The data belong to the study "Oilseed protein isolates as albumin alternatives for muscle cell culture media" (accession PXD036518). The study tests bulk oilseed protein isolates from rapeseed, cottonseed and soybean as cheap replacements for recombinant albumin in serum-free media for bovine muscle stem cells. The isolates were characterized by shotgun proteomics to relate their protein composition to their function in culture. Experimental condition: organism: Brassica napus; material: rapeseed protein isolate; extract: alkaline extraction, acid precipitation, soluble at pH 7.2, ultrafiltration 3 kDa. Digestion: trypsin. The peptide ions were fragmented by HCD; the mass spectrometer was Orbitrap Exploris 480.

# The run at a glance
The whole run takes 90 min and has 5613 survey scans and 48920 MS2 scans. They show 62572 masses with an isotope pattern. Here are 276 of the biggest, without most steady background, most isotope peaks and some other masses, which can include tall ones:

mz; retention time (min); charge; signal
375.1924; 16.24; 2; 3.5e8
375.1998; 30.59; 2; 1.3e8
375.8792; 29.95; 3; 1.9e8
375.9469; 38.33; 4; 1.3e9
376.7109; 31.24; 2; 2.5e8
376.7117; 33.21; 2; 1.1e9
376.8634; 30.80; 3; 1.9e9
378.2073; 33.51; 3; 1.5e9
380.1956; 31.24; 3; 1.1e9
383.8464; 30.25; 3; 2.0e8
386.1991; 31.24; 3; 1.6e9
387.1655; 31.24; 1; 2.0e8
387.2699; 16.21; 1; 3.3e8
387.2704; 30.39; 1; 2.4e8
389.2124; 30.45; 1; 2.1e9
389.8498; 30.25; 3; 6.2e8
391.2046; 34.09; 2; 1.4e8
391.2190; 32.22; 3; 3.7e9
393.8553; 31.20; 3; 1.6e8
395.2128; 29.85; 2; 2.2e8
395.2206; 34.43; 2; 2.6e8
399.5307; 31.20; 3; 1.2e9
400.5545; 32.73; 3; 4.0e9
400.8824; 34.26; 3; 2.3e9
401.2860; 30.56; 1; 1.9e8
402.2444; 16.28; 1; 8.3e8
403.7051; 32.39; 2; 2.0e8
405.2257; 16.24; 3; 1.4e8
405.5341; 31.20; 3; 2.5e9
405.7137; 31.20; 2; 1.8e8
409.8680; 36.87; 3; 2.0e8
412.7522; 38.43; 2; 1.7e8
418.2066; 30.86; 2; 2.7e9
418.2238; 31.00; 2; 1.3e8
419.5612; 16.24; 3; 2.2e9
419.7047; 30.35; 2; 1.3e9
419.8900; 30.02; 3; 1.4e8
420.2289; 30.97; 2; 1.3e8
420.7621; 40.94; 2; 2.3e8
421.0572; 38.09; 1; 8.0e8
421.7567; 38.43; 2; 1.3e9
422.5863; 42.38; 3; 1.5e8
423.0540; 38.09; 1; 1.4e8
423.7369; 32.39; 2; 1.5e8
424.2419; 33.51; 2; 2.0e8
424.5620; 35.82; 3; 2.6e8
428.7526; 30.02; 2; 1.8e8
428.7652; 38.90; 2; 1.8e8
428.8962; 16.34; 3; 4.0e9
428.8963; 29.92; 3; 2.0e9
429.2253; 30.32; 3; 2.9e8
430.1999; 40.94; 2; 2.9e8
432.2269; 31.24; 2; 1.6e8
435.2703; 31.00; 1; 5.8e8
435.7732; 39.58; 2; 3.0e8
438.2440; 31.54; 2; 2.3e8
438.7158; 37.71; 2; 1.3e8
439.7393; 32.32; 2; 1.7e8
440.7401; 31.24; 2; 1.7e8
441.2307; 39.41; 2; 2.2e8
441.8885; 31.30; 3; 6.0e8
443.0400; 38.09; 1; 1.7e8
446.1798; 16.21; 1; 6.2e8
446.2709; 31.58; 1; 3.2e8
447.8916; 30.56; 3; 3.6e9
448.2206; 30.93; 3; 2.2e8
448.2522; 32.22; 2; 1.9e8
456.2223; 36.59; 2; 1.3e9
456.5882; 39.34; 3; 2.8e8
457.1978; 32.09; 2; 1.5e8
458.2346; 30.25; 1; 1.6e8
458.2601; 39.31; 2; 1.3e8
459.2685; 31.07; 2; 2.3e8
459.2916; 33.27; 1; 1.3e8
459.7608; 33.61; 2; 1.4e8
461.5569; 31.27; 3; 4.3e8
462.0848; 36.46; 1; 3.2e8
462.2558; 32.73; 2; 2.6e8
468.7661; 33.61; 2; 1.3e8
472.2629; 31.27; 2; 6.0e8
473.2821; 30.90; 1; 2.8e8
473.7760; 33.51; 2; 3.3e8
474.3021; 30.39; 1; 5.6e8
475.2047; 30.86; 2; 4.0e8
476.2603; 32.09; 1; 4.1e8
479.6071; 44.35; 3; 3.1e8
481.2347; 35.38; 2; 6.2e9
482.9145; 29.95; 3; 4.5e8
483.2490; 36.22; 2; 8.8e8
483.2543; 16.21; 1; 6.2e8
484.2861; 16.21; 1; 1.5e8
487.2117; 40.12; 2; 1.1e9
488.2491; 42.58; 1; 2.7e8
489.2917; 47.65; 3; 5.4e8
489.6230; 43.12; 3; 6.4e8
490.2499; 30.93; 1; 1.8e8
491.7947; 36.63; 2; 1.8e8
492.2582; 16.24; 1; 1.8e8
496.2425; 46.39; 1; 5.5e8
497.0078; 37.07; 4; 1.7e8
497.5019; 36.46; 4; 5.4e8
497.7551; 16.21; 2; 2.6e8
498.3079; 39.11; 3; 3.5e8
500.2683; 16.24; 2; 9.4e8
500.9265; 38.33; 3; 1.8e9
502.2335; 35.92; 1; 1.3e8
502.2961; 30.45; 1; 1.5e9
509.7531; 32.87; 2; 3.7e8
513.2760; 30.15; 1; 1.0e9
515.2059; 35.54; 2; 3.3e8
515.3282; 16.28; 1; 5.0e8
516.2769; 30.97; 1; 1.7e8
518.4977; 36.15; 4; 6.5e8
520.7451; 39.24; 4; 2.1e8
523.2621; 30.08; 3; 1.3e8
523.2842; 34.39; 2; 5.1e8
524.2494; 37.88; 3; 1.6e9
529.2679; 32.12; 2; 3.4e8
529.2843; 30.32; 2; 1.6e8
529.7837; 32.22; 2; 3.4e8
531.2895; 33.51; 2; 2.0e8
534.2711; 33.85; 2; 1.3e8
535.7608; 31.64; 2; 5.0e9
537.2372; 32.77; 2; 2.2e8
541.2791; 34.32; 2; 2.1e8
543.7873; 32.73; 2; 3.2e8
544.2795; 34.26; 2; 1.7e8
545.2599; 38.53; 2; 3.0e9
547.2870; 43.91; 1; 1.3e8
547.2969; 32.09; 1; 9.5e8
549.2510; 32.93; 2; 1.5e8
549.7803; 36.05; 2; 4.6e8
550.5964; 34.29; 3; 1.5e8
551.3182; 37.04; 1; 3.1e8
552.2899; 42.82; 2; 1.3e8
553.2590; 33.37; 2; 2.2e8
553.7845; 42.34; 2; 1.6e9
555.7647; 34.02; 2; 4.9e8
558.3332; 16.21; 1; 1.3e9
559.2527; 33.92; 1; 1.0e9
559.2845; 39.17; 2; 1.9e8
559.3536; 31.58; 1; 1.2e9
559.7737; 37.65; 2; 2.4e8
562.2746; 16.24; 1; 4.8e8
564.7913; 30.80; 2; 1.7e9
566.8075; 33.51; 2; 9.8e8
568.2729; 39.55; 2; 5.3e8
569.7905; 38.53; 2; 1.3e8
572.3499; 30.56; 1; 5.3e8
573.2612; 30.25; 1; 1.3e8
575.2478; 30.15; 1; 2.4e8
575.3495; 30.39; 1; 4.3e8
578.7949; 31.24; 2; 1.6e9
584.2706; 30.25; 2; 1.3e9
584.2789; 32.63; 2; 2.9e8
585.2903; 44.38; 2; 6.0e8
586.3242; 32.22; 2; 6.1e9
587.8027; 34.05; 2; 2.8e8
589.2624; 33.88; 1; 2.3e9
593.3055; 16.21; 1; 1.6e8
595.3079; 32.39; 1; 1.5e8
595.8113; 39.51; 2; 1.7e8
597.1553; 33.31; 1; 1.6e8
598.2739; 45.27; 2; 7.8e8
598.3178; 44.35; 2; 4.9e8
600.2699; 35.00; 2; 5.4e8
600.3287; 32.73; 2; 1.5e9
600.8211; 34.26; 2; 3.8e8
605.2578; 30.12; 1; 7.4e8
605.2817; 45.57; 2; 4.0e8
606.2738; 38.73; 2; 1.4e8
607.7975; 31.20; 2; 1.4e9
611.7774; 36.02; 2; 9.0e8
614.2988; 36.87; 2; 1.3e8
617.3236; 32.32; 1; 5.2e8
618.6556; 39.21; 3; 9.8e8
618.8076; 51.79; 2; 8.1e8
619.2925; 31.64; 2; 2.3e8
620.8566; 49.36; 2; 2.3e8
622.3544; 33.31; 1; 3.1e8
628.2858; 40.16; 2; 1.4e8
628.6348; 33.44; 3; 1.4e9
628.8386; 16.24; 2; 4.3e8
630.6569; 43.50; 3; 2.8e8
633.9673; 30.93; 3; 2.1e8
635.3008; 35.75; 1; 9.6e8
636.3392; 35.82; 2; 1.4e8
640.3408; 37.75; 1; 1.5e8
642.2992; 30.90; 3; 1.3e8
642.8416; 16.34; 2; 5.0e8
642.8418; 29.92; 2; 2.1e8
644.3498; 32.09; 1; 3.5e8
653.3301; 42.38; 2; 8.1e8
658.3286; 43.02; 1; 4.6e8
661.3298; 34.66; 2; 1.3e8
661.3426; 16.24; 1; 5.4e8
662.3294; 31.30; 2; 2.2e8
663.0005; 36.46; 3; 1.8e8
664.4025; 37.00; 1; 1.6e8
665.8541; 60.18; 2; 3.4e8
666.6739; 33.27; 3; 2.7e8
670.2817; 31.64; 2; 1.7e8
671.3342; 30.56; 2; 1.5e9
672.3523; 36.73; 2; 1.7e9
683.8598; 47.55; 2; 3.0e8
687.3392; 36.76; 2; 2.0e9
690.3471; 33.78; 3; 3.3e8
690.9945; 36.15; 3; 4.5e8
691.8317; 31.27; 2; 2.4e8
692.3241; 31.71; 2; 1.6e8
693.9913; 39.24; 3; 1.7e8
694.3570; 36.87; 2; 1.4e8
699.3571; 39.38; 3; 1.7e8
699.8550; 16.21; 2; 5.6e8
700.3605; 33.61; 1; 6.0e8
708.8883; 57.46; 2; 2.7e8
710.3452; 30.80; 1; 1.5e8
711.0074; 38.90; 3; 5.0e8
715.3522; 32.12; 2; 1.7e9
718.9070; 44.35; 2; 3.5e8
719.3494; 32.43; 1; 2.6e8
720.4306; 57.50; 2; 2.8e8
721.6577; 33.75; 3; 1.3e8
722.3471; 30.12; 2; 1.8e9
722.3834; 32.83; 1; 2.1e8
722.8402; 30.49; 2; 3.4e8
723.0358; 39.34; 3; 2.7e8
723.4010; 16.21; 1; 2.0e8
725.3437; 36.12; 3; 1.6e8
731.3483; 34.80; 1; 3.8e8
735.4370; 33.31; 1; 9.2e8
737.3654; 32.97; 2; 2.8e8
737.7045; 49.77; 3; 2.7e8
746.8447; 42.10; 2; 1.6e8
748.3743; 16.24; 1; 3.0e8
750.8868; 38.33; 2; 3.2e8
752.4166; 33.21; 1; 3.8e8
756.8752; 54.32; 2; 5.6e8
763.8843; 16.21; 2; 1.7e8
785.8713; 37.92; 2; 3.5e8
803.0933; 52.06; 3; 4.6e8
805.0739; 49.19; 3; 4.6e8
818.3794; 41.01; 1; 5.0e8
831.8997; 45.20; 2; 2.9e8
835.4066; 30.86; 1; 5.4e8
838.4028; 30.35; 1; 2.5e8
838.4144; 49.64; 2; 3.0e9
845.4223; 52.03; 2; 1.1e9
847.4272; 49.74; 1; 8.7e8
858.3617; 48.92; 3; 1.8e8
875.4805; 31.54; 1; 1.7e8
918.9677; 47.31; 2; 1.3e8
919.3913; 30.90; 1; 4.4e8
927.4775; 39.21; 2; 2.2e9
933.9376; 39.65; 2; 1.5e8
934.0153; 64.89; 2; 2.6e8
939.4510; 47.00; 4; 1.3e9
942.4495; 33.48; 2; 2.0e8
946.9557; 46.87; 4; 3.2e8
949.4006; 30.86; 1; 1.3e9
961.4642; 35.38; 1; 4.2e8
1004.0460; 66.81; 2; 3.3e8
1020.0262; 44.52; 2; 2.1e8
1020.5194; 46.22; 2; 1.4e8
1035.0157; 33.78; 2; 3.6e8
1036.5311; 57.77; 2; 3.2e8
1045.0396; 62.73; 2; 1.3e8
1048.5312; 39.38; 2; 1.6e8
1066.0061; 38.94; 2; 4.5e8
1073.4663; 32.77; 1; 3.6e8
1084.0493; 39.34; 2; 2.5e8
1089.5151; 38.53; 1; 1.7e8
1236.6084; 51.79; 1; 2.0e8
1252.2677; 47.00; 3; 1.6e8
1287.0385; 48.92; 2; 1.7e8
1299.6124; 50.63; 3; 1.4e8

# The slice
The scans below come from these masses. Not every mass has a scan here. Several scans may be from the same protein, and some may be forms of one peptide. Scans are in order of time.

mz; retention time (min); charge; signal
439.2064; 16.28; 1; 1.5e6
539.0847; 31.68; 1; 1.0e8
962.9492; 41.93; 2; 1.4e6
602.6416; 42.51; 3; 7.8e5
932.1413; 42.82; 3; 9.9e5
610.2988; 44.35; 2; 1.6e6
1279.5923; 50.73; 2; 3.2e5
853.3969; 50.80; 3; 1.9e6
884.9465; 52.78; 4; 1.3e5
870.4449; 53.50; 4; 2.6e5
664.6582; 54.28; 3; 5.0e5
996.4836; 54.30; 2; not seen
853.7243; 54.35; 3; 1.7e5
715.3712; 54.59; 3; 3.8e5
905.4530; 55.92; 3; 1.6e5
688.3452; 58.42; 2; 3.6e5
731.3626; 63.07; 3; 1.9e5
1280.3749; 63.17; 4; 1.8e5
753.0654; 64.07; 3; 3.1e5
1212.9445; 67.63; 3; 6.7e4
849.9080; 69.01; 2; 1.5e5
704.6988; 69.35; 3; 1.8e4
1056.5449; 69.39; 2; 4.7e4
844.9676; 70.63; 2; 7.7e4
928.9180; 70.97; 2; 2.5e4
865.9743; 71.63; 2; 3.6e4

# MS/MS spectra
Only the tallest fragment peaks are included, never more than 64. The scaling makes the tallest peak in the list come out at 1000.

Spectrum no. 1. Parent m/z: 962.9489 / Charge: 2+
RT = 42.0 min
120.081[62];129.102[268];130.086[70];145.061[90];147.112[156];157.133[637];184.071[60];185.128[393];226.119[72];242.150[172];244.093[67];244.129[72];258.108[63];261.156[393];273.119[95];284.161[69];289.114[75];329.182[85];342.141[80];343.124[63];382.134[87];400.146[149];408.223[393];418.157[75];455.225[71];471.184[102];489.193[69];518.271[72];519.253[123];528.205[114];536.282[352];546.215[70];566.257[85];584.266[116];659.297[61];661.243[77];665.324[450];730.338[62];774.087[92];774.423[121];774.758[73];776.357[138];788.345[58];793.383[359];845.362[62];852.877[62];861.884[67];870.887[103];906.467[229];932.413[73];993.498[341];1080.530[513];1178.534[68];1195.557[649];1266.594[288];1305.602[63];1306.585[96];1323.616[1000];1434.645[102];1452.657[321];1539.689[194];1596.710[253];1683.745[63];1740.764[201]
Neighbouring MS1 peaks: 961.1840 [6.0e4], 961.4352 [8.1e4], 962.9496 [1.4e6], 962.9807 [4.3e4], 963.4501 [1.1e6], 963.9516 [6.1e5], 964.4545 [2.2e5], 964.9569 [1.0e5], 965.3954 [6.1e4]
Assigned peaks:
y1 147.112
y2 261.156
y3 408.223
y4 536.282
y5 665.324
y6 793.383
y7 906.467
y8 993.498
y9 1080.530
y10 1195.557
y11 1266.594
y12 1323.616
y13 1452.657
y14 1539.689
y15 1596.710
y16 1683.745
y17 1740.764
y17 2+ 870.887
b2 185.128
b3 242.150
b4 329.182
b8 659.297
b9 730.338
b10 845.362
y1-H2O 129.102
y1-NH3 130.086
y2-NH3 244.129
y4-H2O 518.271
y4-NH3 519.253
y6-NH3 776.357
y10-NH3 1178.534
y12-H2O 1305.602
y12-NH3 1306.585
y13-H2O 1434.645
y17-H2O 2+ 861.884
b6-H2O 455.225
b7-H2O 584.266
a2 157.133
internal GS 145.061
internal GAD 244.093
internal QE 258.108
internal GSGS 289.114
imm F 120.081
Ranked matches:
  AIGSGSEGADSSLQEQFNK - confident

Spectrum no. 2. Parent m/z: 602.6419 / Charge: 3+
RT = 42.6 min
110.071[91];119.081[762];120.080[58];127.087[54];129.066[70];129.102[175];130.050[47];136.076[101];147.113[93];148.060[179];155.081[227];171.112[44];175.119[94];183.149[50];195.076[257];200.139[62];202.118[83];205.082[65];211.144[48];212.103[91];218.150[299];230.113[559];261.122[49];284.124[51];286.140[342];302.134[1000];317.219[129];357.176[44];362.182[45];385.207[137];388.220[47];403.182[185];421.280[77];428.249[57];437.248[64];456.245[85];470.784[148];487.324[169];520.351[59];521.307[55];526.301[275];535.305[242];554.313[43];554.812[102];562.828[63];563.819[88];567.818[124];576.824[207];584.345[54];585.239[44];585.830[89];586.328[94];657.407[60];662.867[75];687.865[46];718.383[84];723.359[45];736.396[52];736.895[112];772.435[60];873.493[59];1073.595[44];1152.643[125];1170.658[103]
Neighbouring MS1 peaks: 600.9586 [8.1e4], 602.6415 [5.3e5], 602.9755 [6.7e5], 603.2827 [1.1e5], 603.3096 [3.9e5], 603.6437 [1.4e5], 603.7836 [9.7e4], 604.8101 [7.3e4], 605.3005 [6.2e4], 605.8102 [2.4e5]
Assigned peaks: -
Ranked matches: not identified

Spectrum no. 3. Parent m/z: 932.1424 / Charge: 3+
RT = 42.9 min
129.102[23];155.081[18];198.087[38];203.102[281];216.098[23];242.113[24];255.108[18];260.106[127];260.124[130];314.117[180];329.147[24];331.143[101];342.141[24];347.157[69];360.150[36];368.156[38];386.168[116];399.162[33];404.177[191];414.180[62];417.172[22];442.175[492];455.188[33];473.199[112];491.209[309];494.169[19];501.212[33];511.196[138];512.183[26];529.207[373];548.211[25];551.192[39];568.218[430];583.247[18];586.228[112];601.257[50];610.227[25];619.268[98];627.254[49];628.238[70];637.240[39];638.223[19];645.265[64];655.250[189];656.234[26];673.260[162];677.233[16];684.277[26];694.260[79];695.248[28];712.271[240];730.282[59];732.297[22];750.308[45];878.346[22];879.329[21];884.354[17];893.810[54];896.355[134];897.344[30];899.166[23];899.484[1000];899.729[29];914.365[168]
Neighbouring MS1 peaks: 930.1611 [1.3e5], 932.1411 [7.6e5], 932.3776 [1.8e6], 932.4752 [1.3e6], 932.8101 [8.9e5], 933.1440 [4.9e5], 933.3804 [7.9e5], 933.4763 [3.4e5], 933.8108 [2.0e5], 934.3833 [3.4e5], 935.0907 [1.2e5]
Assigned peaks: -
Ranked matches: none found

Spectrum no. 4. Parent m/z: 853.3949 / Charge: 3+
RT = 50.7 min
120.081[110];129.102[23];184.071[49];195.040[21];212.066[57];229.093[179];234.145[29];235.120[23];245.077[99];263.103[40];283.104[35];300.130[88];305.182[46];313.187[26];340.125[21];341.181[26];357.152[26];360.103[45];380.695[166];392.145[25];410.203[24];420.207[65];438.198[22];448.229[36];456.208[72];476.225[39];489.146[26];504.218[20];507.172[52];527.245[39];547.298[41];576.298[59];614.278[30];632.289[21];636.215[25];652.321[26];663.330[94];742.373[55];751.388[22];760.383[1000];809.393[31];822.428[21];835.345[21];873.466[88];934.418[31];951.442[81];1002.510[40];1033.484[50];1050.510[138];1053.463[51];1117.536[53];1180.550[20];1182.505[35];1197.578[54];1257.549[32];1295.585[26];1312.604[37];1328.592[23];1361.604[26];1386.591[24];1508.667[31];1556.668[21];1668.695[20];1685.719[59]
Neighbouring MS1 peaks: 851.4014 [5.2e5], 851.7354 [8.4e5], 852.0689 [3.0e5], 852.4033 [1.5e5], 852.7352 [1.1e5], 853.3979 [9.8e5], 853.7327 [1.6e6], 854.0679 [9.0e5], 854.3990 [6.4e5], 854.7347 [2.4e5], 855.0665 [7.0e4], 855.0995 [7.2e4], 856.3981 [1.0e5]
Assigned peaks:
y2 234.145
y3 305.182
y4 420.207
y6 576.298
y7 663.330
y8 760.383
y8 2+ 380.695
y9 873.466
y10 1002.510
y11 1117.536
y13 1361.604
y14 1508.667
b2 229.093
b3 300.130
b4 357.152
b5 504.218
b9 951.442
b9 2+ 476.225
b10 1050.510
b11 1197.578
b12 1312.604
b14 1556.668
b15 1685.719
y1-H2O 129.102
y8-H2O 742.373
b2-NH3 212.066
b3-NH3 283.104
b4-NH3 340.125
b8-NH3 835.345
b9-NH3 934.418
b10-NH3 1033.484
b11-NH3 1180.550
b12-NH3 1295.585
b15-NH3 1668.695
internal PH 235.120
internal DE 245.077
internal FD 263.103
internal NVV 313.187
internal PSGV 341.181
internal DED 360.103
internal FDE 392.145
internal PHNV 448.229
internal PSGVD 456.208
internal DEDE 489.146
internal FDED 507.172
internal PSGVDA 527.245
internal PHNVV 547.298
imm F 120.081
Ranked matches:
  NNAGFPHNVVFDEDEIPSGVDASK - confident

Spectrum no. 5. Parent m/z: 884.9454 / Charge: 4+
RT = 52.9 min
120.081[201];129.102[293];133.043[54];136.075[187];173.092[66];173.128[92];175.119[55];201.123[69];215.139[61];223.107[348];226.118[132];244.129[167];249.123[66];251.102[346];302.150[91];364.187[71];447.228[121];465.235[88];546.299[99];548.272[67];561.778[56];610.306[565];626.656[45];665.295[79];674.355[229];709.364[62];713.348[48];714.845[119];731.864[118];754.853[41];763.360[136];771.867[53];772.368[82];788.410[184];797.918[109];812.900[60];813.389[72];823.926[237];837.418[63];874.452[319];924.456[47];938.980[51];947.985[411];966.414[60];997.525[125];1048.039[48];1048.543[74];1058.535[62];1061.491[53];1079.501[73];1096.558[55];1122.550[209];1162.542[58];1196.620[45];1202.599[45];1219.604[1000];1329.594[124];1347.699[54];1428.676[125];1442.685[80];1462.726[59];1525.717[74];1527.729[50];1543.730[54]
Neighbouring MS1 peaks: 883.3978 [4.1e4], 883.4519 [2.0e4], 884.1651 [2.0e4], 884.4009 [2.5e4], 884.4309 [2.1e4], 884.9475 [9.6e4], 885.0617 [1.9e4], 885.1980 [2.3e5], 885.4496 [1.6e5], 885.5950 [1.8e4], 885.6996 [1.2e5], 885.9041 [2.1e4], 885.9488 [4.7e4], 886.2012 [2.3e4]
Assigned peaks:
y1 175.119
y4 447.228
y5 546.299
y6 709.364
y7 837.418
y8 924.456
y10 1122.550
y10 2+ 561.778
y11 1219.604
y11 2+ 610.306
y12 1347.699
y12 2+ 674.355
y13 1462.726
y13 2+ 731.864
y14 2+ 788.410
y15 2+ 823.926
y16 2+ 874.452
y17 2+ 947.985
y18 2+ 997.525
y19 2+ 1048.039
y29 3+ 1058.535
b2 251.102
b3 364.187
b4 465.235
b12 1329.594
b12 2+ 665.295
b13 1442.685
b14 1543.730
b14 2+ 772.368
y17-H2O 2+ 938.980
b14-H2O 1525.717
b14-H2O 2+ 763.360
b15-H2O 2+ 812.900
a2 223.107
internal TA 173.092
internal TV-CO 173.128
internal TV 201.123
internal IT 215.139
internal KD 244.129
internal FT 249.123
imm F 120.081
imm Y 136.075
y19 2+ isotope 1048.543
Ranked matches:
  SYITGYQASKDDITVFTALDKPPTSQYVNASR - confident

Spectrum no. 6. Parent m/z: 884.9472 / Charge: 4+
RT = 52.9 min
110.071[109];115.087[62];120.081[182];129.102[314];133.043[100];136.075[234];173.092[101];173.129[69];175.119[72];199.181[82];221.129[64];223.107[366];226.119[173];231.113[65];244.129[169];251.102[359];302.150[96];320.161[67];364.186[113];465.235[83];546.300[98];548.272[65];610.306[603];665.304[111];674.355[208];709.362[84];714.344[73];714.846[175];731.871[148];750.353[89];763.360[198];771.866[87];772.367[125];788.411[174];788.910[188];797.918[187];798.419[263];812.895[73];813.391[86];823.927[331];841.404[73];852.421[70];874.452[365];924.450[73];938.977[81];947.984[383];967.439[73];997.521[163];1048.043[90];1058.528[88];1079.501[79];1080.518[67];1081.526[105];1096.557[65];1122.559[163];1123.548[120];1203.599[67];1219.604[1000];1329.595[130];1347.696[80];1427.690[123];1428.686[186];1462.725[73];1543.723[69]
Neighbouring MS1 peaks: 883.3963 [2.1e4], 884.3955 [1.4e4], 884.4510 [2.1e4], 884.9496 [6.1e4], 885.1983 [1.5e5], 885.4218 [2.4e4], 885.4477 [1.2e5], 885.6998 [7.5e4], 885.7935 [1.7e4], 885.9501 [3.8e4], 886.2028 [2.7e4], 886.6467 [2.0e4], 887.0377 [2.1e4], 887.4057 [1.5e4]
The same precursor as scan 5 and at about the same time. Shared peaks include that scan's y13 2+, y14 2+, y15 2+, y16 2+, y17 2+, y18 2+, y19 2+ and y29 3+.
Assigned peaks:
y1 175.119
y5 546.300
y6 709.362
y8 924.450
y10 1122.559
y11 1219.604
y11 2+ 610.306
y12 1347.696
y12 2+ 674.355
y13 1462.725
y13 2+ 731.871
y14 2+ 788.411
y15 2+ 823.927
y16 2+ 874.452
y17 2+ 947.984
y18 2+ 997.521
y19 2+ 1048.043
y29 3+ 1058.528
b2 251.102
b3 364.186
b4 465.235
b12 1329.595
b12 2+ 665.304
b14 1543.723
b14 2+ 772.367
y17-H2O 2+ 938.977
b10-H2O 1081.526
b14-H2O 2+ 763.360
b15-H2O 2+ 812.895
a2 223.107
internal TA 173.092
internal KD 244.129
internal FTA-H2O 302.150
internal FTA 320.161
imm F 120.081
imm Y 136.075
y14 2+ isotope 788.910
b15-H2O 2+ isotope 813.391
Ranked matches:
  SYITGYQASKDDITVFTALDKPPTSQYVNASR - confident

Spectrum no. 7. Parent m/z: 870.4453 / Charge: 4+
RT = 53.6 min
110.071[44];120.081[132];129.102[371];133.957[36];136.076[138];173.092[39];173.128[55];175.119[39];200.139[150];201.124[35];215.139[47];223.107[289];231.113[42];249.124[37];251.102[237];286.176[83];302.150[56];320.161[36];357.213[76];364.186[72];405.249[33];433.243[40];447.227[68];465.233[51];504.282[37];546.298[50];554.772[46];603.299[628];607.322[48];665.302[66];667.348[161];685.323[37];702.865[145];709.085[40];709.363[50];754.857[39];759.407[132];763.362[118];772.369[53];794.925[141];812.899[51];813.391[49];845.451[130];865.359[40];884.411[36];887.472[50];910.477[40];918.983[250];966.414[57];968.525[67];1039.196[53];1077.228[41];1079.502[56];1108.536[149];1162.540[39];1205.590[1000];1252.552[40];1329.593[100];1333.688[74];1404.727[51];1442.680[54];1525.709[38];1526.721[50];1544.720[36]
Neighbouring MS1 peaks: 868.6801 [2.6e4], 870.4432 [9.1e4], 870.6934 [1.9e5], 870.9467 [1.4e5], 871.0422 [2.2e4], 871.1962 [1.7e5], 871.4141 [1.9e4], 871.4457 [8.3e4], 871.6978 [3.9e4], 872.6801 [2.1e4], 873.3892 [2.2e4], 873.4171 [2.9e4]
Assigned peaks:
y1 175.119
y4 447.227
y5 546.298
y6 709.363
y10 1108.536
y10 2+ 554.772
y11 1205.590
y11 2+ 603.299
y12 1333.688
y12 2+ 667.348
y13 1404.727
y13 2+ 702.865
y14 2+ 759.407
y15 2+ 794.925
y16 2+ 845.451
y17 2+ 918.983
y18 2+ 968.525
y29 3+ 1039.196
b2 251.102
b3 364.186
b4 465.233
b6 685.323
b8 884.411
b12 1329.593
b12 2+ 665.302
b13 1442.680
b14 2+ 772.369
y17-NH3 2+ 910.477
b14-H2O 1525.709
b14-H2O 2+ 763.362
b15-H2O 2+ 812.899
a2 223.107
internal TA 173.092
internal TV-CO 173.128
internal AK 200.139
internal TV 201.124
internal IT 215.139
internal FT-H2O 231.113
internal FT 249.124
internal TAL 286.176
internal FTA-H2O 302.150
internal FTA 320.161
internal TALA 357.213
internal FTAL 433.243
imm F 120.081
imm Y 136.076
b14-H2O isotope 1526.721
Ranked matches:
  SYITGYQASKDDITVFTALAKPPSSQYVNASR - confident

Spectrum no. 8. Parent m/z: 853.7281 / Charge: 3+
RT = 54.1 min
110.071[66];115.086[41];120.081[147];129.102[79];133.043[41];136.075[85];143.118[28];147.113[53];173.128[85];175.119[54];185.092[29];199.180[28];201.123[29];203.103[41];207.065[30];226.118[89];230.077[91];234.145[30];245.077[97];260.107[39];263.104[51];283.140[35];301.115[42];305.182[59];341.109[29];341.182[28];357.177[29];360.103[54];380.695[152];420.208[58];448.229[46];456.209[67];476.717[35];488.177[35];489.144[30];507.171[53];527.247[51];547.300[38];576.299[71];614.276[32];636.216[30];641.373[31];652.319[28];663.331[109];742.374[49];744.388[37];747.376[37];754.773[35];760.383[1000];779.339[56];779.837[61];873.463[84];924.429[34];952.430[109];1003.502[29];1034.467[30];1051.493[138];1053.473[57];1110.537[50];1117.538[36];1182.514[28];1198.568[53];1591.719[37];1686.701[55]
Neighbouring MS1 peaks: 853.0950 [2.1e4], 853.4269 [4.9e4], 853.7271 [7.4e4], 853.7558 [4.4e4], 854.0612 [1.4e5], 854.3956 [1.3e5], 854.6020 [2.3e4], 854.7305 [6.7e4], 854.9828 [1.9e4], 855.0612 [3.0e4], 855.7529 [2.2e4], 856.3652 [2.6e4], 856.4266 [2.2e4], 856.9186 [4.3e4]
Relative to scan 4, this peptide measures about 1.00 Da heavier. The peaks in common include scan 4's y3, y4, y6, y7, y8, y8 2+, y9 and y11. Moved by the same mass, divided by the ion's charge: scan 4's b9 to 952.430, b9 2+ to 476.717, b10 to 1051.493, b11 to 1198.568, b15 to 1686.701.
Assigned peaks:
y1 147.113
y2 234.145
y3 305.182
y4 420.208
y6 576.299
y7 663.331
y8 760.383
y8 2+ 380.695
y9 873.463
y11 1117.538
b2 230.077
b3 301.115
b9 952.430
b9 2+ 476.717
b10 1051.493
b11 1198.568
b14 2+ 779.339
b15 1686.701
y1-H2O 129.102
y8-H2O 742.374
b4-NH3 341.109
b5-NH3 488.177
b10-NH3 1034.467
a9 924.429
internal PS 185.092
internal DE 245.077
internal FD 263.104
internal PSGV 341.182
internal DED 360.103
internal PHNV 448.229
internal PSGVD 456.209
internal DEDE 489.144
internal FDED 507.171
internal PSGVDA 527.247
internal PHNVV 547.300
imm H 110.071
imm F 120.081
b14 2+ isotope 779.837
Ranked matches:
  NN(deam)AGFPHNVVFDEDEIPSGVDASK - likely
  N(deam)NAGFPHNVVFDEDEIPSGVDASK - unlikely

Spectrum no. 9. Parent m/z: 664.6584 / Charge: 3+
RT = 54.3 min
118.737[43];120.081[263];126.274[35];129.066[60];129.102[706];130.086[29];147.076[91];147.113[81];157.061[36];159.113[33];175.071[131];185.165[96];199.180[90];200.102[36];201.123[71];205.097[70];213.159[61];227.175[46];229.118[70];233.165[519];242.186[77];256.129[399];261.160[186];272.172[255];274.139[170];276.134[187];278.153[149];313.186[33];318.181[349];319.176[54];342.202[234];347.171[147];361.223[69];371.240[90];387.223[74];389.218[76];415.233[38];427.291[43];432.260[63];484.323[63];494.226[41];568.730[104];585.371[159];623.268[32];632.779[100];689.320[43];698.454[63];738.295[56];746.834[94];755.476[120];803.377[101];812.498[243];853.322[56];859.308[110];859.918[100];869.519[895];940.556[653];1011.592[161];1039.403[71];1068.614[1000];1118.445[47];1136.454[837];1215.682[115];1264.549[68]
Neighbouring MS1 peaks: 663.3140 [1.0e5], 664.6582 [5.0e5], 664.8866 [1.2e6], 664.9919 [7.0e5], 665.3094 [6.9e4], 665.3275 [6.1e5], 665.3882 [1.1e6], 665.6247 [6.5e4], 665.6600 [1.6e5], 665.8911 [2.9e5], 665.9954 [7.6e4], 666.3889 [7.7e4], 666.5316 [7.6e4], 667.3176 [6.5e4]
Assigned peaks:
y1 147.113
y2 278.153
y4 494.226
y5 623.268
y6 738.295
y7 853.322
y8 1039.403
y9 1136.454
y9 2+ 568.730
y10 1264.549
y10 2+ 632.779
y11 2+ 689.320
y12 2+ 746.834
y13 2+ 803.377
y14 2+ 859.918
b2 175.071
b3 274.139
b4 387.223
y1-H2O 129.102
y1-NH3 130.086
y9-H2O 1118.445
b2-H2O 157.061
b3-H2O 256.129
a2 147.076
internal LID 342.202
Ranked matches:
  SSVLIDIKPWDDETDMK - likely
  SSVLLDIKPWDDETDMK - unlikely
Probable co-eluting peptide: IFGAAGGGLTLVPR, charge 2, m/z 664.89; its peaks: b2 261.160, y2 272.172, b3 318.181, y3 371.240, b4 389.218, y4 484.323, y5 585.371, y6 698.454, y7 755.476, y8 812.498, y9 869.519, y10 940.556, y11 1011.592, y12 1068.614, y13 1215.682

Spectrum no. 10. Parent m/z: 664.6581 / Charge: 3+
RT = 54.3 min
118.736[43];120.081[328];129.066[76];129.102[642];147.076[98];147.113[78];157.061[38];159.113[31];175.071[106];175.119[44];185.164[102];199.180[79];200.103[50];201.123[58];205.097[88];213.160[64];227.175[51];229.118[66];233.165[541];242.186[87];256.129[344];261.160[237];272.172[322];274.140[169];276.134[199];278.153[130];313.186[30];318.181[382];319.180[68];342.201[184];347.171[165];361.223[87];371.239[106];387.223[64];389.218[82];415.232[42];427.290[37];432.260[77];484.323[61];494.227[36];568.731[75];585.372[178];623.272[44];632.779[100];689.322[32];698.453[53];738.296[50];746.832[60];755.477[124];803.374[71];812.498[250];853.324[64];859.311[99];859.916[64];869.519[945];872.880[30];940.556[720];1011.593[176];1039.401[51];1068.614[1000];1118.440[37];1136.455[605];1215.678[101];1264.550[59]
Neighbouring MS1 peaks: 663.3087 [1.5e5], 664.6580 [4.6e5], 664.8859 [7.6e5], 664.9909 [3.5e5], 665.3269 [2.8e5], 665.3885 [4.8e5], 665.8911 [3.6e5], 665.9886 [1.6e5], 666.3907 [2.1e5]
Assigned peaks:
y1 147.113
y2 278.153
y4 494.227
y5 623.272
y6 738.296
y7 853.324
y8 1039.401
y9 1136.455
y9 2+ 568.731
y10 1264.550
y10 2+ 632.779
y11 2+ 689.322
y12 2+ 746.832
y13 2+ 803.374
y14 2+ 859.916
b2 175.071
b3 274.140
b4 387.223
y1-H2O 129.102
y9-H2O 1118.440
b2-H2O 157.061
b3-H2O 256.129
a2 147.076
internal LID 342.201
Ranked matches:
  SSVLIDIKPWDDETDMK - likely
  SSVLLDIKPWDDETDMK - unlikely
Probable co-eluting peptide: IFGAAGGGLTLVPR, charge 2, m/z 664.89; its peaks: y1 175.119, b2 261.160, y2 272.172, b3 318.181, y3 371.239, b4 389.218, y4 484.323, y5 585.372, y6 698.453, y7 755.477, y8 812.498, y9 869.519, y10 940.556, y11 1011.593, y12 1068.614, y13 1215.678

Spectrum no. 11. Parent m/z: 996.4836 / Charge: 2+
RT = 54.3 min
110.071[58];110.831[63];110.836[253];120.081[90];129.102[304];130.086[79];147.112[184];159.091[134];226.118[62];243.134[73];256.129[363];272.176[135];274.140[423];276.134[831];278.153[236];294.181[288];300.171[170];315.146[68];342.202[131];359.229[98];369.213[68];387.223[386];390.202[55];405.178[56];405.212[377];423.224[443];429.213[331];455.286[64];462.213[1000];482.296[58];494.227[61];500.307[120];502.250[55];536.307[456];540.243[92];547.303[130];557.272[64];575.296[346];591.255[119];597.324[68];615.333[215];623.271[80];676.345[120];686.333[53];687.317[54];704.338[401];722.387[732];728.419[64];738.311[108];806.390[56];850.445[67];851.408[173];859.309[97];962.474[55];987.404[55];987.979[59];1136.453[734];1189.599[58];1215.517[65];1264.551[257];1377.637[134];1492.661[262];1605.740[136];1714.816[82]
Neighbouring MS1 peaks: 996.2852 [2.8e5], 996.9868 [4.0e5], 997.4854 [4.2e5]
Assigned peaks:
y1 147.112
y2 278.153
y4 494.227
y5 623.271
y9 1136.453
y10 1264.551
y11 1377.637
y12 1492.661
y13 1605.740
b3 274.140
b4 387.223
b5 500.307
b6 615.333
b7 728.419
b15 1714.816
y1-H2O 129.102
y1-NH3 130.086
y14-NH3 2+ 851.408
b3-H2O 256.129
b4-H2O 369.213
b5-H2O 482.296
b6-H2O 597.324
b12-H2O 2+ 676.345
a4 359.229
p-NH3 2+ 987.979
internal LID 342.202
internal LIDI 455.286
imm W 159.091
Ranked matches:
  SSVLIDIKPWDDETDMK - likely
  SSVLLDIKPWDDETDMK - unlikely

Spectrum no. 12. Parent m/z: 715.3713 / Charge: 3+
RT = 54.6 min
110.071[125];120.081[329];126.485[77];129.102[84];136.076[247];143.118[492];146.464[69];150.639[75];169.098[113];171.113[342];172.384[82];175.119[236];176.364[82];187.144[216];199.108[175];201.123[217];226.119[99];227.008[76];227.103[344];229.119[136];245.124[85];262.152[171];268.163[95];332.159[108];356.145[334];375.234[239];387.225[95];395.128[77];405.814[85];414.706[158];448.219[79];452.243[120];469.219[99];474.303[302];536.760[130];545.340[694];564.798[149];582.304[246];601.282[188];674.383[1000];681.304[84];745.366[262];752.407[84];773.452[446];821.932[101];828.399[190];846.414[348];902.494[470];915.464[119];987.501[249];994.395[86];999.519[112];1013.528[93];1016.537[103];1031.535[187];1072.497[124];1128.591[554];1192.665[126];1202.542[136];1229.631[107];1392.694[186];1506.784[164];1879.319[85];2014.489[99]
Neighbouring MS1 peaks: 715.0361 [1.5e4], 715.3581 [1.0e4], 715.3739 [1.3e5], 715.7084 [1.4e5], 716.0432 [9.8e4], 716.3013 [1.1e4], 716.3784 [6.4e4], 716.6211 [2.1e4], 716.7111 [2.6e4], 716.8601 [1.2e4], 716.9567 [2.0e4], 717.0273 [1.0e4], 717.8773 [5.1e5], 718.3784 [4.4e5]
Assigned peaks:
y1 175.119
y2 262.152
y3 375.234
y4 474.303
y5 545.340
y6 674.383
y7 773.452
y7 2+ 387.225
y8 902.494
y9 1031.535
y10 1128.591
y10 2+ 564.798
y11 1229.631
y12 1392.694
y14 2+ 821.932
y17 2+ 987.501
b2 171.113
b3 268.163
b7 752.407
b8 915.464
y2-NH3 245.124
y9-H2O 1013.528
a2 143.118
internal AP 169.098
internal TP 199.108
internal IS 201.123
internal PE 227.103
internal EV 229.119
internal PAY 332.159
internal PEE 356.145
internal PAYH 469.219
internal PAYHL 582.304
internal PAYHLY 745.366
imm H 110.071
imm Y 136.076
Ranked matches:
  VAPAYHLYTPEEVEAVISR - confident

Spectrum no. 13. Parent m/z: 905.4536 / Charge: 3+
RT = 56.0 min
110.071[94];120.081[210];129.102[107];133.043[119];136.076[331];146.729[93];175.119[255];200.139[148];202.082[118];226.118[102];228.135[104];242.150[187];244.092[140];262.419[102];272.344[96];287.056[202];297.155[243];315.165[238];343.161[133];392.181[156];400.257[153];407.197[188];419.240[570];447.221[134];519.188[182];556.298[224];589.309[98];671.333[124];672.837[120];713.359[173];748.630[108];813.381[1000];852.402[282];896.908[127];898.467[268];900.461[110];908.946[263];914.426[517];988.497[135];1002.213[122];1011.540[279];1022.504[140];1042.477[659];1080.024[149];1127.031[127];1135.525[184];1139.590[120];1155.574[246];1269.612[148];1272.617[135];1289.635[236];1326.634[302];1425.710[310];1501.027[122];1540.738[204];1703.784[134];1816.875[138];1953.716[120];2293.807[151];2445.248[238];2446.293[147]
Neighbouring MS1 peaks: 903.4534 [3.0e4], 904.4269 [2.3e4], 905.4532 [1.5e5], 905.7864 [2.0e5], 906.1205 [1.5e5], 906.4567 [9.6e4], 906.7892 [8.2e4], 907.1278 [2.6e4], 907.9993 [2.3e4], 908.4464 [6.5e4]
Assigned peaks:
y1 175.119
y3 419.240
y6 813.381
y6 2+ 407.197
y7 914.426
y8 1042.477
y9 1155.574
y10 1269.612
y11 1326.634
y12 1425.710
y12 2+ 713.359
y13 1540.738
y14 1703.784
y14 2+ 852.402
y15 1816.875
y15 2+ 908.946
y17 2+ 1022.504
y18 2+ 1080.024
y22 2+ 1272.617
b3 228.135
b4 315.165
b6 556.298
b7 671.333
b9 898.467
b10 1011.540
b12 1289.635
y19-NH3 2+ 1135.525
b4-H2O 297.155
a3 200.139
internal GGS 202.082
internal LQ 242.150
internal QD 244.092
internal DQV 343.161
internal IYD 392.181
imm H 110.071
imm F 120.081
imm C(cam) 133.043
imm Y 136.076
Ranked matches:
  IGGSLQDQVIYDVGNLQTPC(cam)HPFR - confident

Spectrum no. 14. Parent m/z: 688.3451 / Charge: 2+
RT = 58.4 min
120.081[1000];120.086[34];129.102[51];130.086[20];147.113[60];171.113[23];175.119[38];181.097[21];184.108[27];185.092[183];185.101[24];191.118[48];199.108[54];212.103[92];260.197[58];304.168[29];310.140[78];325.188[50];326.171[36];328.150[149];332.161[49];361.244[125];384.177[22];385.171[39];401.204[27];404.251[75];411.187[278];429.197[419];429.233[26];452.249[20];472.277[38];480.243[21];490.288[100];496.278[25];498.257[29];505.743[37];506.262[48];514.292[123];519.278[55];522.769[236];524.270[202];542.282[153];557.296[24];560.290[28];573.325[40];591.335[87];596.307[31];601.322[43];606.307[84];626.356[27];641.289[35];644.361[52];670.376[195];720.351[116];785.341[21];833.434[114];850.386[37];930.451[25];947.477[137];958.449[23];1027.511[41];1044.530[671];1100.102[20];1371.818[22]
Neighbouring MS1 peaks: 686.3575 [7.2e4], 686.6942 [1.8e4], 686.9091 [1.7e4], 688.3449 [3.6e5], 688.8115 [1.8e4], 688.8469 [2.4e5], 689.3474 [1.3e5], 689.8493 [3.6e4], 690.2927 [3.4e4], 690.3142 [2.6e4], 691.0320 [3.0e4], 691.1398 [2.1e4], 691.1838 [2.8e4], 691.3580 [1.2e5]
Assigned peaks:
y1 147.113
y2 260.197
y4 404.251
y5 519.278
y6 606.307
y7 720.351
y8 833.434
y9 947.477
y10 1044.530
y10 2+ 522.769
y11 2+ 596.307
b2 185.092
b3 332.161
y1-H2O 129.102
y1-NH3 130.086
y9-NH3 930.451
y10-NH3 1027.511
a3 304.168
internal GL 171.113
internal PN-CO 184.108
internal PN 212.103
internal PNL 325.188
internal PNLNSD 641.289
imm F 120.081
Ranked matches:
  (ac)-AAFPNLNSDSGLK - confident

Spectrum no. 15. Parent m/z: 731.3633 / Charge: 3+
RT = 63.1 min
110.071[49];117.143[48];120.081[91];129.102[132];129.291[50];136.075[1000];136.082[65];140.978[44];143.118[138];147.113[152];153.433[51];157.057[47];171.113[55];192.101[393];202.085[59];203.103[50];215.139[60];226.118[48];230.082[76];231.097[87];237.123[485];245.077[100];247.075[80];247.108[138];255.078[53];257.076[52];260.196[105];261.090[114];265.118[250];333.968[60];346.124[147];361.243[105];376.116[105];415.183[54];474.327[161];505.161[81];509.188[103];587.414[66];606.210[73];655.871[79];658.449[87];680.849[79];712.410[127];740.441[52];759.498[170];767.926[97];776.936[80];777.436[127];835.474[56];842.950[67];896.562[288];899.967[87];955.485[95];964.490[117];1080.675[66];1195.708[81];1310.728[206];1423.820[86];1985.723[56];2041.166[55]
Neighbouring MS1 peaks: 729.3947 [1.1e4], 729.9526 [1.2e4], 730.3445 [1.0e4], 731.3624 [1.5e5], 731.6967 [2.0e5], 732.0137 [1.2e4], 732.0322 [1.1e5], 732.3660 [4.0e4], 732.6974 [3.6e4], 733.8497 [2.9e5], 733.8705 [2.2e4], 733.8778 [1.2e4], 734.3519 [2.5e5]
Assigned peaks:
y1 147.113
y2 260.196
y3 361.243
y4 474.327
y5 587.414
y6 658.449
y7 759.498
y8 896.562
y10 1080.675
y11 1195.708
y12 1310.728
y12 2+ 655.871
y13 1423.820
y13 2+ 712.410
y14 2+ 776.936
y16 2+ 899.967
y17 2+ 964.490
b2 265.118
b4 509.188
y1-H2O 129.102
y14-H2O 2+ 767.926
y17-H2O 2+ 955.485
b2-H2O 247.108
a2 237.123
internal TE-CO 203.103
internal LT 215.139
internal TE 231.097
internal ED 245.077
internal DM 247.075
internal ME 261.090
internal TED 346.124
internal EDM 376.116
internal LDDA 415.183
internal EDME 505.161
imm H 110.071
imm Y 136.075
y14 2+ isotope 777.436
Ranked matches:
  YTEDMELDDAIHTAILTLK - confident

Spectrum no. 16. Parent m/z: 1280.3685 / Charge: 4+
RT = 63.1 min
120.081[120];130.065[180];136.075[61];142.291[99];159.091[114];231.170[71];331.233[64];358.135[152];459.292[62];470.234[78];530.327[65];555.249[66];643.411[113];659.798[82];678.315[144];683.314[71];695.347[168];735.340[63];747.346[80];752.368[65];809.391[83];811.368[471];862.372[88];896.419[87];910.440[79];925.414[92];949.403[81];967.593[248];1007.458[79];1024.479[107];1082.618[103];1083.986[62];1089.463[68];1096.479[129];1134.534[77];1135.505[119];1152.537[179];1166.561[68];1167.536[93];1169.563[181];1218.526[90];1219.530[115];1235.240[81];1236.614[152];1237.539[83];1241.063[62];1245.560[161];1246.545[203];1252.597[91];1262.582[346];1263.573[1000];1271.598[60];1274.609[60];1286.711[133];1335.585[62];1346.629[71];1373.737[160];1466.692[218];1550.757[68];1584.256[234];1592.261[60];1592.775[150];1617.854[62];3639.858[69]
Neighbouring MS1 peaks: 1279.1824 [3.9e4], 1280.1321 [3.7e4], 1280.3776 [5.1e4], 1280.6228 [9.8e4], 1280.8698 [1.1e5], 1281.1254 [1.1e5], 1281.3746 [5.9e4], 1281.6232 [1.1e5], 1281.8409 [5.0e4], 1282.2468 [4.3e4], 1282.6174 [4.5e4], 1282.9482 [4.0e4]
Assigned peaks: -
Ranked matches: no confident match

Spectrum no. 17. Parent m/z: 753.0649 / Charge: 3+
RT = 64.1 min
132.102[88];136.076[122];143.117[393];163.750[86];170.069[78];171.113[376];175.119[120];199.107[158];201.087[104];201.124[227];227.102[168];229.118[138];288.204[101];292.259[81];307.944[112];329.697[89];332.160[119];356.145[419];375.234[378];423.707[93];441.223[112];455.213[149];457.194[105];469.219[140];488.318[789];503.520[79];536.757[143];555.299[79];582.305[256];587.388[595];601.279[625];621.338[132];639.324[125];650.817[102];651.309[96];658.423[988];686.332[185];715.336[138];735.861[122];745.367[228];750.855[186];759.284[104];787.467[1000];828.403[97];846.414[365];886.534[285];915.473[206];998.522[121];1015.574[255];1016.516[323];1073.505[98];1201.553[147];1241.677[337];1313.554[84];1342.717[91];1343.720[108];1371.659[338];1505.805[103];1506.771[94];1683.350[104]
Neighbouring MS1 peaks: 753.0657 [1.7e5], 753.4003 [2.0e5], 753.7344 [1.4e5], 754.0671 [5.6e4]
Relative to scan 12, the neutral mass is about 113.08 Da heavier. The peaks in common include scan 12's b2 and b8. Shifted by that mass: that scan's y1 to 288.204 (y2 here), y2 to 375.234 (y3 here), y3 to 488.318 (y4 here), y4 to 587.388 (y5 here), y5 to 658.423 (y6 here).
Assigned peaks:
y1 132.102
y2 288.204
y3 375.234
y4 488.318
y5 587.388
y6 658.423
y7 787.467
y8 886.534
y9 1015.574
y11 1241.677
y11 2+ 621.338
y12 1342.717
b2 171.113
b6 639.324
b8 915.473
b9 1016.516
b12 1371.659
b12 2+ 686.332
b13 2+ 735.861
a2 143.117
internal TP 199.107
internal EA 201.087
internal IS 201.124
internal PE 227.102
internal EV 229.118
internal PAY 332.160
internal PEE 356.145
internal PEEV 455.213
internal TPEE 457.194
internal PAYH 469.219
internal PAYHL 582.305
internal PAYHLY 745.367
imm Y 136.076
y12 isotope 1343.720
Ranked matches:
  VAPAYHLYTPEEVEAVISRL - confident

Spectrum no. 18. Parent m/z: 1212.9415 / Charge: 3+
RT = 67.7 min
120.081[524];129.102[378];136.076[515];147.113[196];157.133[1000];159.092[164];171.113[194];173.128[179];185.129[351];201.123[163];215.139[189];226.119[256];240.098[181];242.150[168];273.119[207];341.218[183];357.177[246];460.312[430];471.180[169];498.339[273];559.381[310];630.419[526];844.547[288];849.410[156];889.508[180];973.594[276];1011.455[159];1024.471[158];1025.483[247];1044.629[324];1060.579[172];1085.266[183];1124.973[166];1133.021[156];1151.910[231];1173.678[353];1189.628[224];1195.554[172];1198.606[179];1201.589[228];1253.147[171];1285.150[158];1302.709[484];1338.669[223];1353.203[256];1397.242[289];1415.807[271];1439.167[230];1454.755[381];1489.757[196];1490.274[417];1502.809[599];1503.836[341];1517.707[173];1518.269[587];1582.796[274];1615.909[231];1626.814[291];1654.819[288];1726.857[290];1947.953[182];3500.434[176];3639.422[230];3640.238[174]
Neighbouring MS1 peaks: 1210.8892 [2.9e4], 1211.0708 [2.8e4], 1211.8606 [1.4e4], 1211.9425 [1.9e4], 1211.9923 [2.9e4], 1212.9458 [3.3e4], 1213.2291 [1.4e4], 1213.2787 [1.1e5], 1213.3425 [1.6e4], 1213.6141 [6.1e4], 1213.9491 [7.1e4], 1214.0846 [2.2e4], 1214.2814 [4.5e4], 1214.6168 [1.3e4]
Relative to scan 1, the neutral mass is about 1711.92 Da heavier. The peaks in common include scan 1's b2, b3 and y1. Shifted by that mass, divided by the ion's charge: that scan's y17 2+ to 1726.857 (y33 2+ here).
Assigned peaks:
y1 147.113
y4 460.312
y5 559.381
y6 630.419
y8 844.547
y9 973.594
y10 1044.629
y11 1173.678
y12 1302.709
y13 1415.807
y14 1502.809
y15 1615.909
y19 2+ 1060.579
y22 2+ 1253.147
y24 2+ 1353.203
y27 2+ 1489.757
y28 2+ 1518.269
y29 2+ 1582.796
y31 2+ 1654.819
y33 2+ 1726.857
b2 185.129
b3 242.150
b20 2+ 1011.455
y1-H2O 129.102
b28-NH3 2+ 1439.167
a2 157.133
internal IG 171.113
internal SL-CO 173.128
internal SL 201.123
internal TI 215.139
imm F 120.081
Ranked matches:
  AIGSGSEGADSSLQEQFNKDLSLEEAETIAVSILK - confident

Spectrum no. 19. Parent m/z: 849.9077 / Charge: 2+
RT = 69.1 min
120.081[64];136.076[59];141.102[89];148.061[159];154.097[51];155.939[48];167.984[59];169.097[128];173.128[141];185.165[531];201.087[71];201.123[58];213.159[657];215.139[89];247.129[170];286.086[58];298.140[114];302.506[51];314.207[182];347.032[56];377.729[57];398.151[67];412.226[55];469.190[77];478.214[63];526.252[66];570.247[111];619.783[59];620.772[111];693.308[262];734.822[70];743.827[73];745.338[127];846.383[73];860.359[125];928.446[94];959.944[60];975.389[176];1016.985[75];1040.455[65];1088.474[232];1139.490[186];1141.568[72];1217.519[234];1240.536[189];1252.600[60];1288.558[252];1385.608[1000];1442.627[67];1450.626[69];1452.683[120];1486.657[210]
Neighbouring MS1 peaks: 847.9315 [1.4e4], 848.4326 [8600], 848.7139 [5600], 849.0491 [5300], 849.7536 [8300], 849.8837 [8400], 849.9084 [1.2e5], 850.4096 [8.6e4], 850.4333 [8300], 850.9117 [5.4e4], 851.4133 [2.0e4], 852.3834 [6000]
Assigned peaks:
y1 148.061
y2 247.129
y3 398.151
y4 469.190
y6 745.338
y7 860.359
y8 975.389
y9 1088.474
y10 1217.519
y11 1288.558
y12 1385.608
y13 1486.657
b2 213.159
b3 314.207
b13 1452.683
a2 185.165
internal PA-CO 141.102
internal PA 169.097
internal AE 201.087
internal LT 215.139
internal PAE 298.140
internal PAEID 526.252
imm Y 136.076
Ranked matches:
  VLTPAEIDDYLAEVE, carrying a sodium ion in place of a proton (+21.982 Da) at an undetermined site - probable

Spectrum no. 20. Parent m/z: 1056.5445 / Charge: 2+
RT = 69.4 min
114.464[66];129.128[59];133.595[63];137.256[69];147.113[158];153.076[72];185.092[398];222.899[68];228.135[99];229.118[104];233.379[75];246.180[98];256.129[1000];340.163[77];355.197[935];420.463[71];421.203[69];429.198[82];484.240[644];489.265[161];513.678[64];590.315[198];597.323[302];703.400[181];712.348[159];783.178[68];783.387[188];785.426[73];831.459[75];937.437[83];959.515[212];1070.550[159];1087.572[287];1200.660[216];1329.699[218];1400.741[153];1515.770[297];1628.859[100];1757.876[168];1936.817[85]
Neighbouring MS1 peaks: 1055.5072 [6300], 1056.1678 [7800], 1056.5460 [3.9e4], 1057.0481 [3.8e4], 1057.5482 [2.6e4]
Assigned peaks:
y1 147.113
y2 246.180
y4 489.265
y5 590.315
y6 703.400
y7 831.459
y8 959.515
y9 1087.572
y10 1200.660
y11 1329.699
y12 1400.741
y13 1515.770
y14 1628.859
y15 1757.876
b2 185.092
b3 256.129
b4 355.197
b5 484.240
b6 597.323
b7 712.348
b8 783.387
y9-NH3 1070.550
a3 228.135
internal VE 229.118
internal EIDA 429.198
Ranked matches:
  (ac)-AAAVEIDAEIQQQLTNEVK - confident

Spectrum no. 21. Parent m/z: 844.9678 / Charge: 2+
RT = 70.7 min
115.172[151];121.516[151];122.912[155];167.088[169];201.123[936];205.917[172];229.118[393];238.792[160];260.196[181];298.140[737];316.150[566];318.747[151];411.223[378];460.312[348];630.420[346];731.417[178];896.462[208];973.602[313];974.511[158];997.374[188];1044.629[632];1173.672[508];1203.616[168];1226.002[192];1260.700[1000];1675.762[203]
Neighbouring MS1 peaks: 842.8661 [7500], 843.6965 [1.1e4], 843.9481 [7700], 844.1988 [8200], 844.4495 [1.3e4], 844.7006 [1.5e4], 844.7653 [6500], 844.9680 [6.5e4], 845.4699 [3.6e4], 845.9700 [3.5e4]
Assigned peaks:
y2 260.196
y4 460.312
y6 630.420
y10 1044.629
y11 1173.672
y12 1260.700
b2 229.118
b3 316.150
b3-H2O 298.140
b4-H2O 411.223
a2 201.123
Ranked matches:
  DLSLSEAETIAVSILK - confident

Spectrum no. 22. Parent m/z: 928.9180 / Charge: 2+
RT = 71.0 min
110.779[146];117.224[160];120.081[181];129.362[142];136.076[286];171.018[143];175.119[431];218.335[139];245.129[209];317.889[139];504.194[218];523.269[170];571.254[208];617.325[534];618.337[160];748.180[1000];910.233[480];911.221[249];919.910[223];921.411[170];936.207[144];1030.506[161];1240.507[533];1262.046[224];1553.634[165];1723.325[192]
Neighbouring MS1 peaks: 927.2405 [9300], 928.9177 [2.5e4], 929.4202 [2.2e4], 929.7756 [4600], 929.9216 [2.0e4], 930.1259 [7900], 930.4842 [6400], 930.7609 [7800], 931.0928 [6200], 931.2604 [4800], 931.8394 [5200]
Assigned peaks: -
Ranked matches: none found

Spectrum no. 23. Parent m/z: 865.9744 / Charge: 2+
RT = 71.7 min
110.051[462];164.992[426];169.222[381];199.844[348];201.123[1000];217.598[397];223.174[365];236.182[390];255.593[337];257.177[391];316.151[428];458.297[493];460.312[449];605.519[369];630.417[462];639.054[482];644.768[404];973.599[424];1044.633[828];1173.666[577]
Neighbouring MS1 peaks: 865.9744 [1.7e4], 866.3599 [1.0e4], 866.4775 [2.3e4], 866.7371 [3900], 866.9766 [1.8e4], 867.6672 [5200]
Against scan 18, the neutral mass is about 1905.87 Da lighter. Shared peaks include that scan's y4, y6, y9, y10 and y11.
Assigned peaks:
y4 460.312
y6 630.417
y9 973.599
y10 1044.633
y11 1173.666
b3 316.151
a2 201.123
Ranked matches:
  DLSLEEAETIAVSILK - probable

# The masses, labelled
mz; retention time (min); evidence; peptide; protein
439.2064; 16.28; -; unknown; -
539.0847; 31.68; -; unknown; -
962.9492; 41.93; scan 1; AIGSGSEGADSSLQEQFNK; BnaA06g00680D protein (A0A078GC78)
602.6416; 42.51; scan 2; unknown; -
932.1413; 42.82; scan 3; unknown; -
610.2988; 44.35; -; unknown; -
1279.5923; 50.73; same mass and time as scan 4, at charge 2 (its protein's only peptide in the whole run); NNAGFPHNVVFDEDEIPSGVDASK; Plastocyanin (A0A816KSL9) (rests on one peptide)
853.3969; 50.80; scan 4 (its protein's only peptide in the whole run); NNAGFPHNVVFDEDEIPSGVDASK; Plastocyanin (A0A816KSL9) (rests on one peptide)
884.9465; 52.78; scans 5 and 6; SYITGYQASKDDITVFTALDKPPTSQYVNASR; Translation elongation factor EF1B beta/delta subunit guanine nucleotide exchange domain-containing protein (A0ABQ7ZFF2)
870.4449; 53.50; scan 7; SYITGYQASKDDITVFTALAKPPSSQYVNASR; a variant or close relative of Translation elongation factor EF1B beta/delta subunit guanine nucleotide exchange domain-containing protein (A0ABQ7ZFF2)
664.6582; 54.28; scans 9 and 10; SSVLIDIKPWDDETDMK (I or L uncertain); Translation elongation factor EF1B beta/delta subunit guanine nucleotide exchange domain-containing protein (A0ABQ7ZFF2)
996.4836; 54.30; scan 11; SSVLIDIKPWDDETDMK (I or L uncertain); Translation elongation factor EF1B beta/delta subunit guanine nucleotide exchange domain-containing protein (A0ABQ7ZFF2)
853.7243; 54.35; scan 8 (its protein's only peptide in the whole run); NN(deam)AGFPHNVVFDEDEIPSGVDASK (site uncertain); Plastocyanin (A0A816KSL9) (rests on one peptide)
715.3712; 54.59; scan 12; VAPAYHLYTPEEVEAVISR; BnaA06g00680D protein (A0A078GC78)
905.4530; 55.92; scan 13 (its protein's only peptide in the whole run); IGGSLQDQVIYDVGNLQTPC(cam)HPFR; hypothetical protein (A0A817BF91) (rests on one peptide)
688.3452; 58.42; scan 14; (ac)-AAFPNLNSDSGLK; a variant or close relative of Translation elongation factor EF1B beta/delta subunit guanine nucleotide exchange domain-containing protein (A0ABQ7ZFF2)
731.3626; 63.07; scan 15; YTEDMELDDAIHTAILTLK; Proteasome alpha-type subunits domain-containing protein (A0ABQ8CTR4)
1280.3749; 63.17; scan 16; unknown; -
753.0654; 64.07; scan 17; VAPAYHLYTPEEVEAVISRL; BnaA06g00680D protein (A0A078GC78)
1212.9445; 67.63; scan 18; AIGSGSEGADSSLQEQFNKDLSLEEAETIAVSILK; a variant or close relative of BnaA06g00680D protein (A0A078GC78)
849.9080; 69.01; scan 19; VLTPAEIDDYLAEVE with a sodium ion in place of a proton (+21.982 Da); the site is not settled; Proteasome alpha-type subunits domain-containing protein (A0ABQ8CTR4)
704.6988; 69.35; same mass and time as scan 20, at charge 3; (ac)-AAAVEIDAEIQQQLTNEVK; TRAF-type domain-containing protein (A0ABQ8AFB8)
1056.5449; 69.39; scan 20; (ac)-AAAVEIDAEIQQQLTNEVK; TRAF-type domain-containing protein (A0ABQ8AFB8)
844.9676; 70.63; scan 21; DLSLSEAETIAVSILK; BnaA06g00680D protein (A0A078GC78)
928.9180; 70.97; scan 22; unknown; -
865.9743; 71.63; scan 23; DLSLEEAETIAVSILK; a variant or close relative of BnaA06g00680D protein (A0A078GC78)

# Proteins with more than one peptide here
- Scans 1, 12, 17, 18, 21 and 23: 6 peptides of BnaA06g00680D protein (BnaA06g00680D, A0A078GC78) or of its close relatives.
- Scans 5, 6, 7, 9, 10, 11 and 14: 4 peptides of Translation elongation factor EF1B beta/delta subunit guanine nucleotide exchange domain-containing protein (HID58_066253, A0ABQ7ZFF2) or of its close relatives.
- Scans 15 and 19: 2 peptides of Proteasome alpha-type subunits domain-containing protein (HID58_028094, A0ABQ8CTR4). These scans cover residues 178-196 and 221-235 of its 305 residues.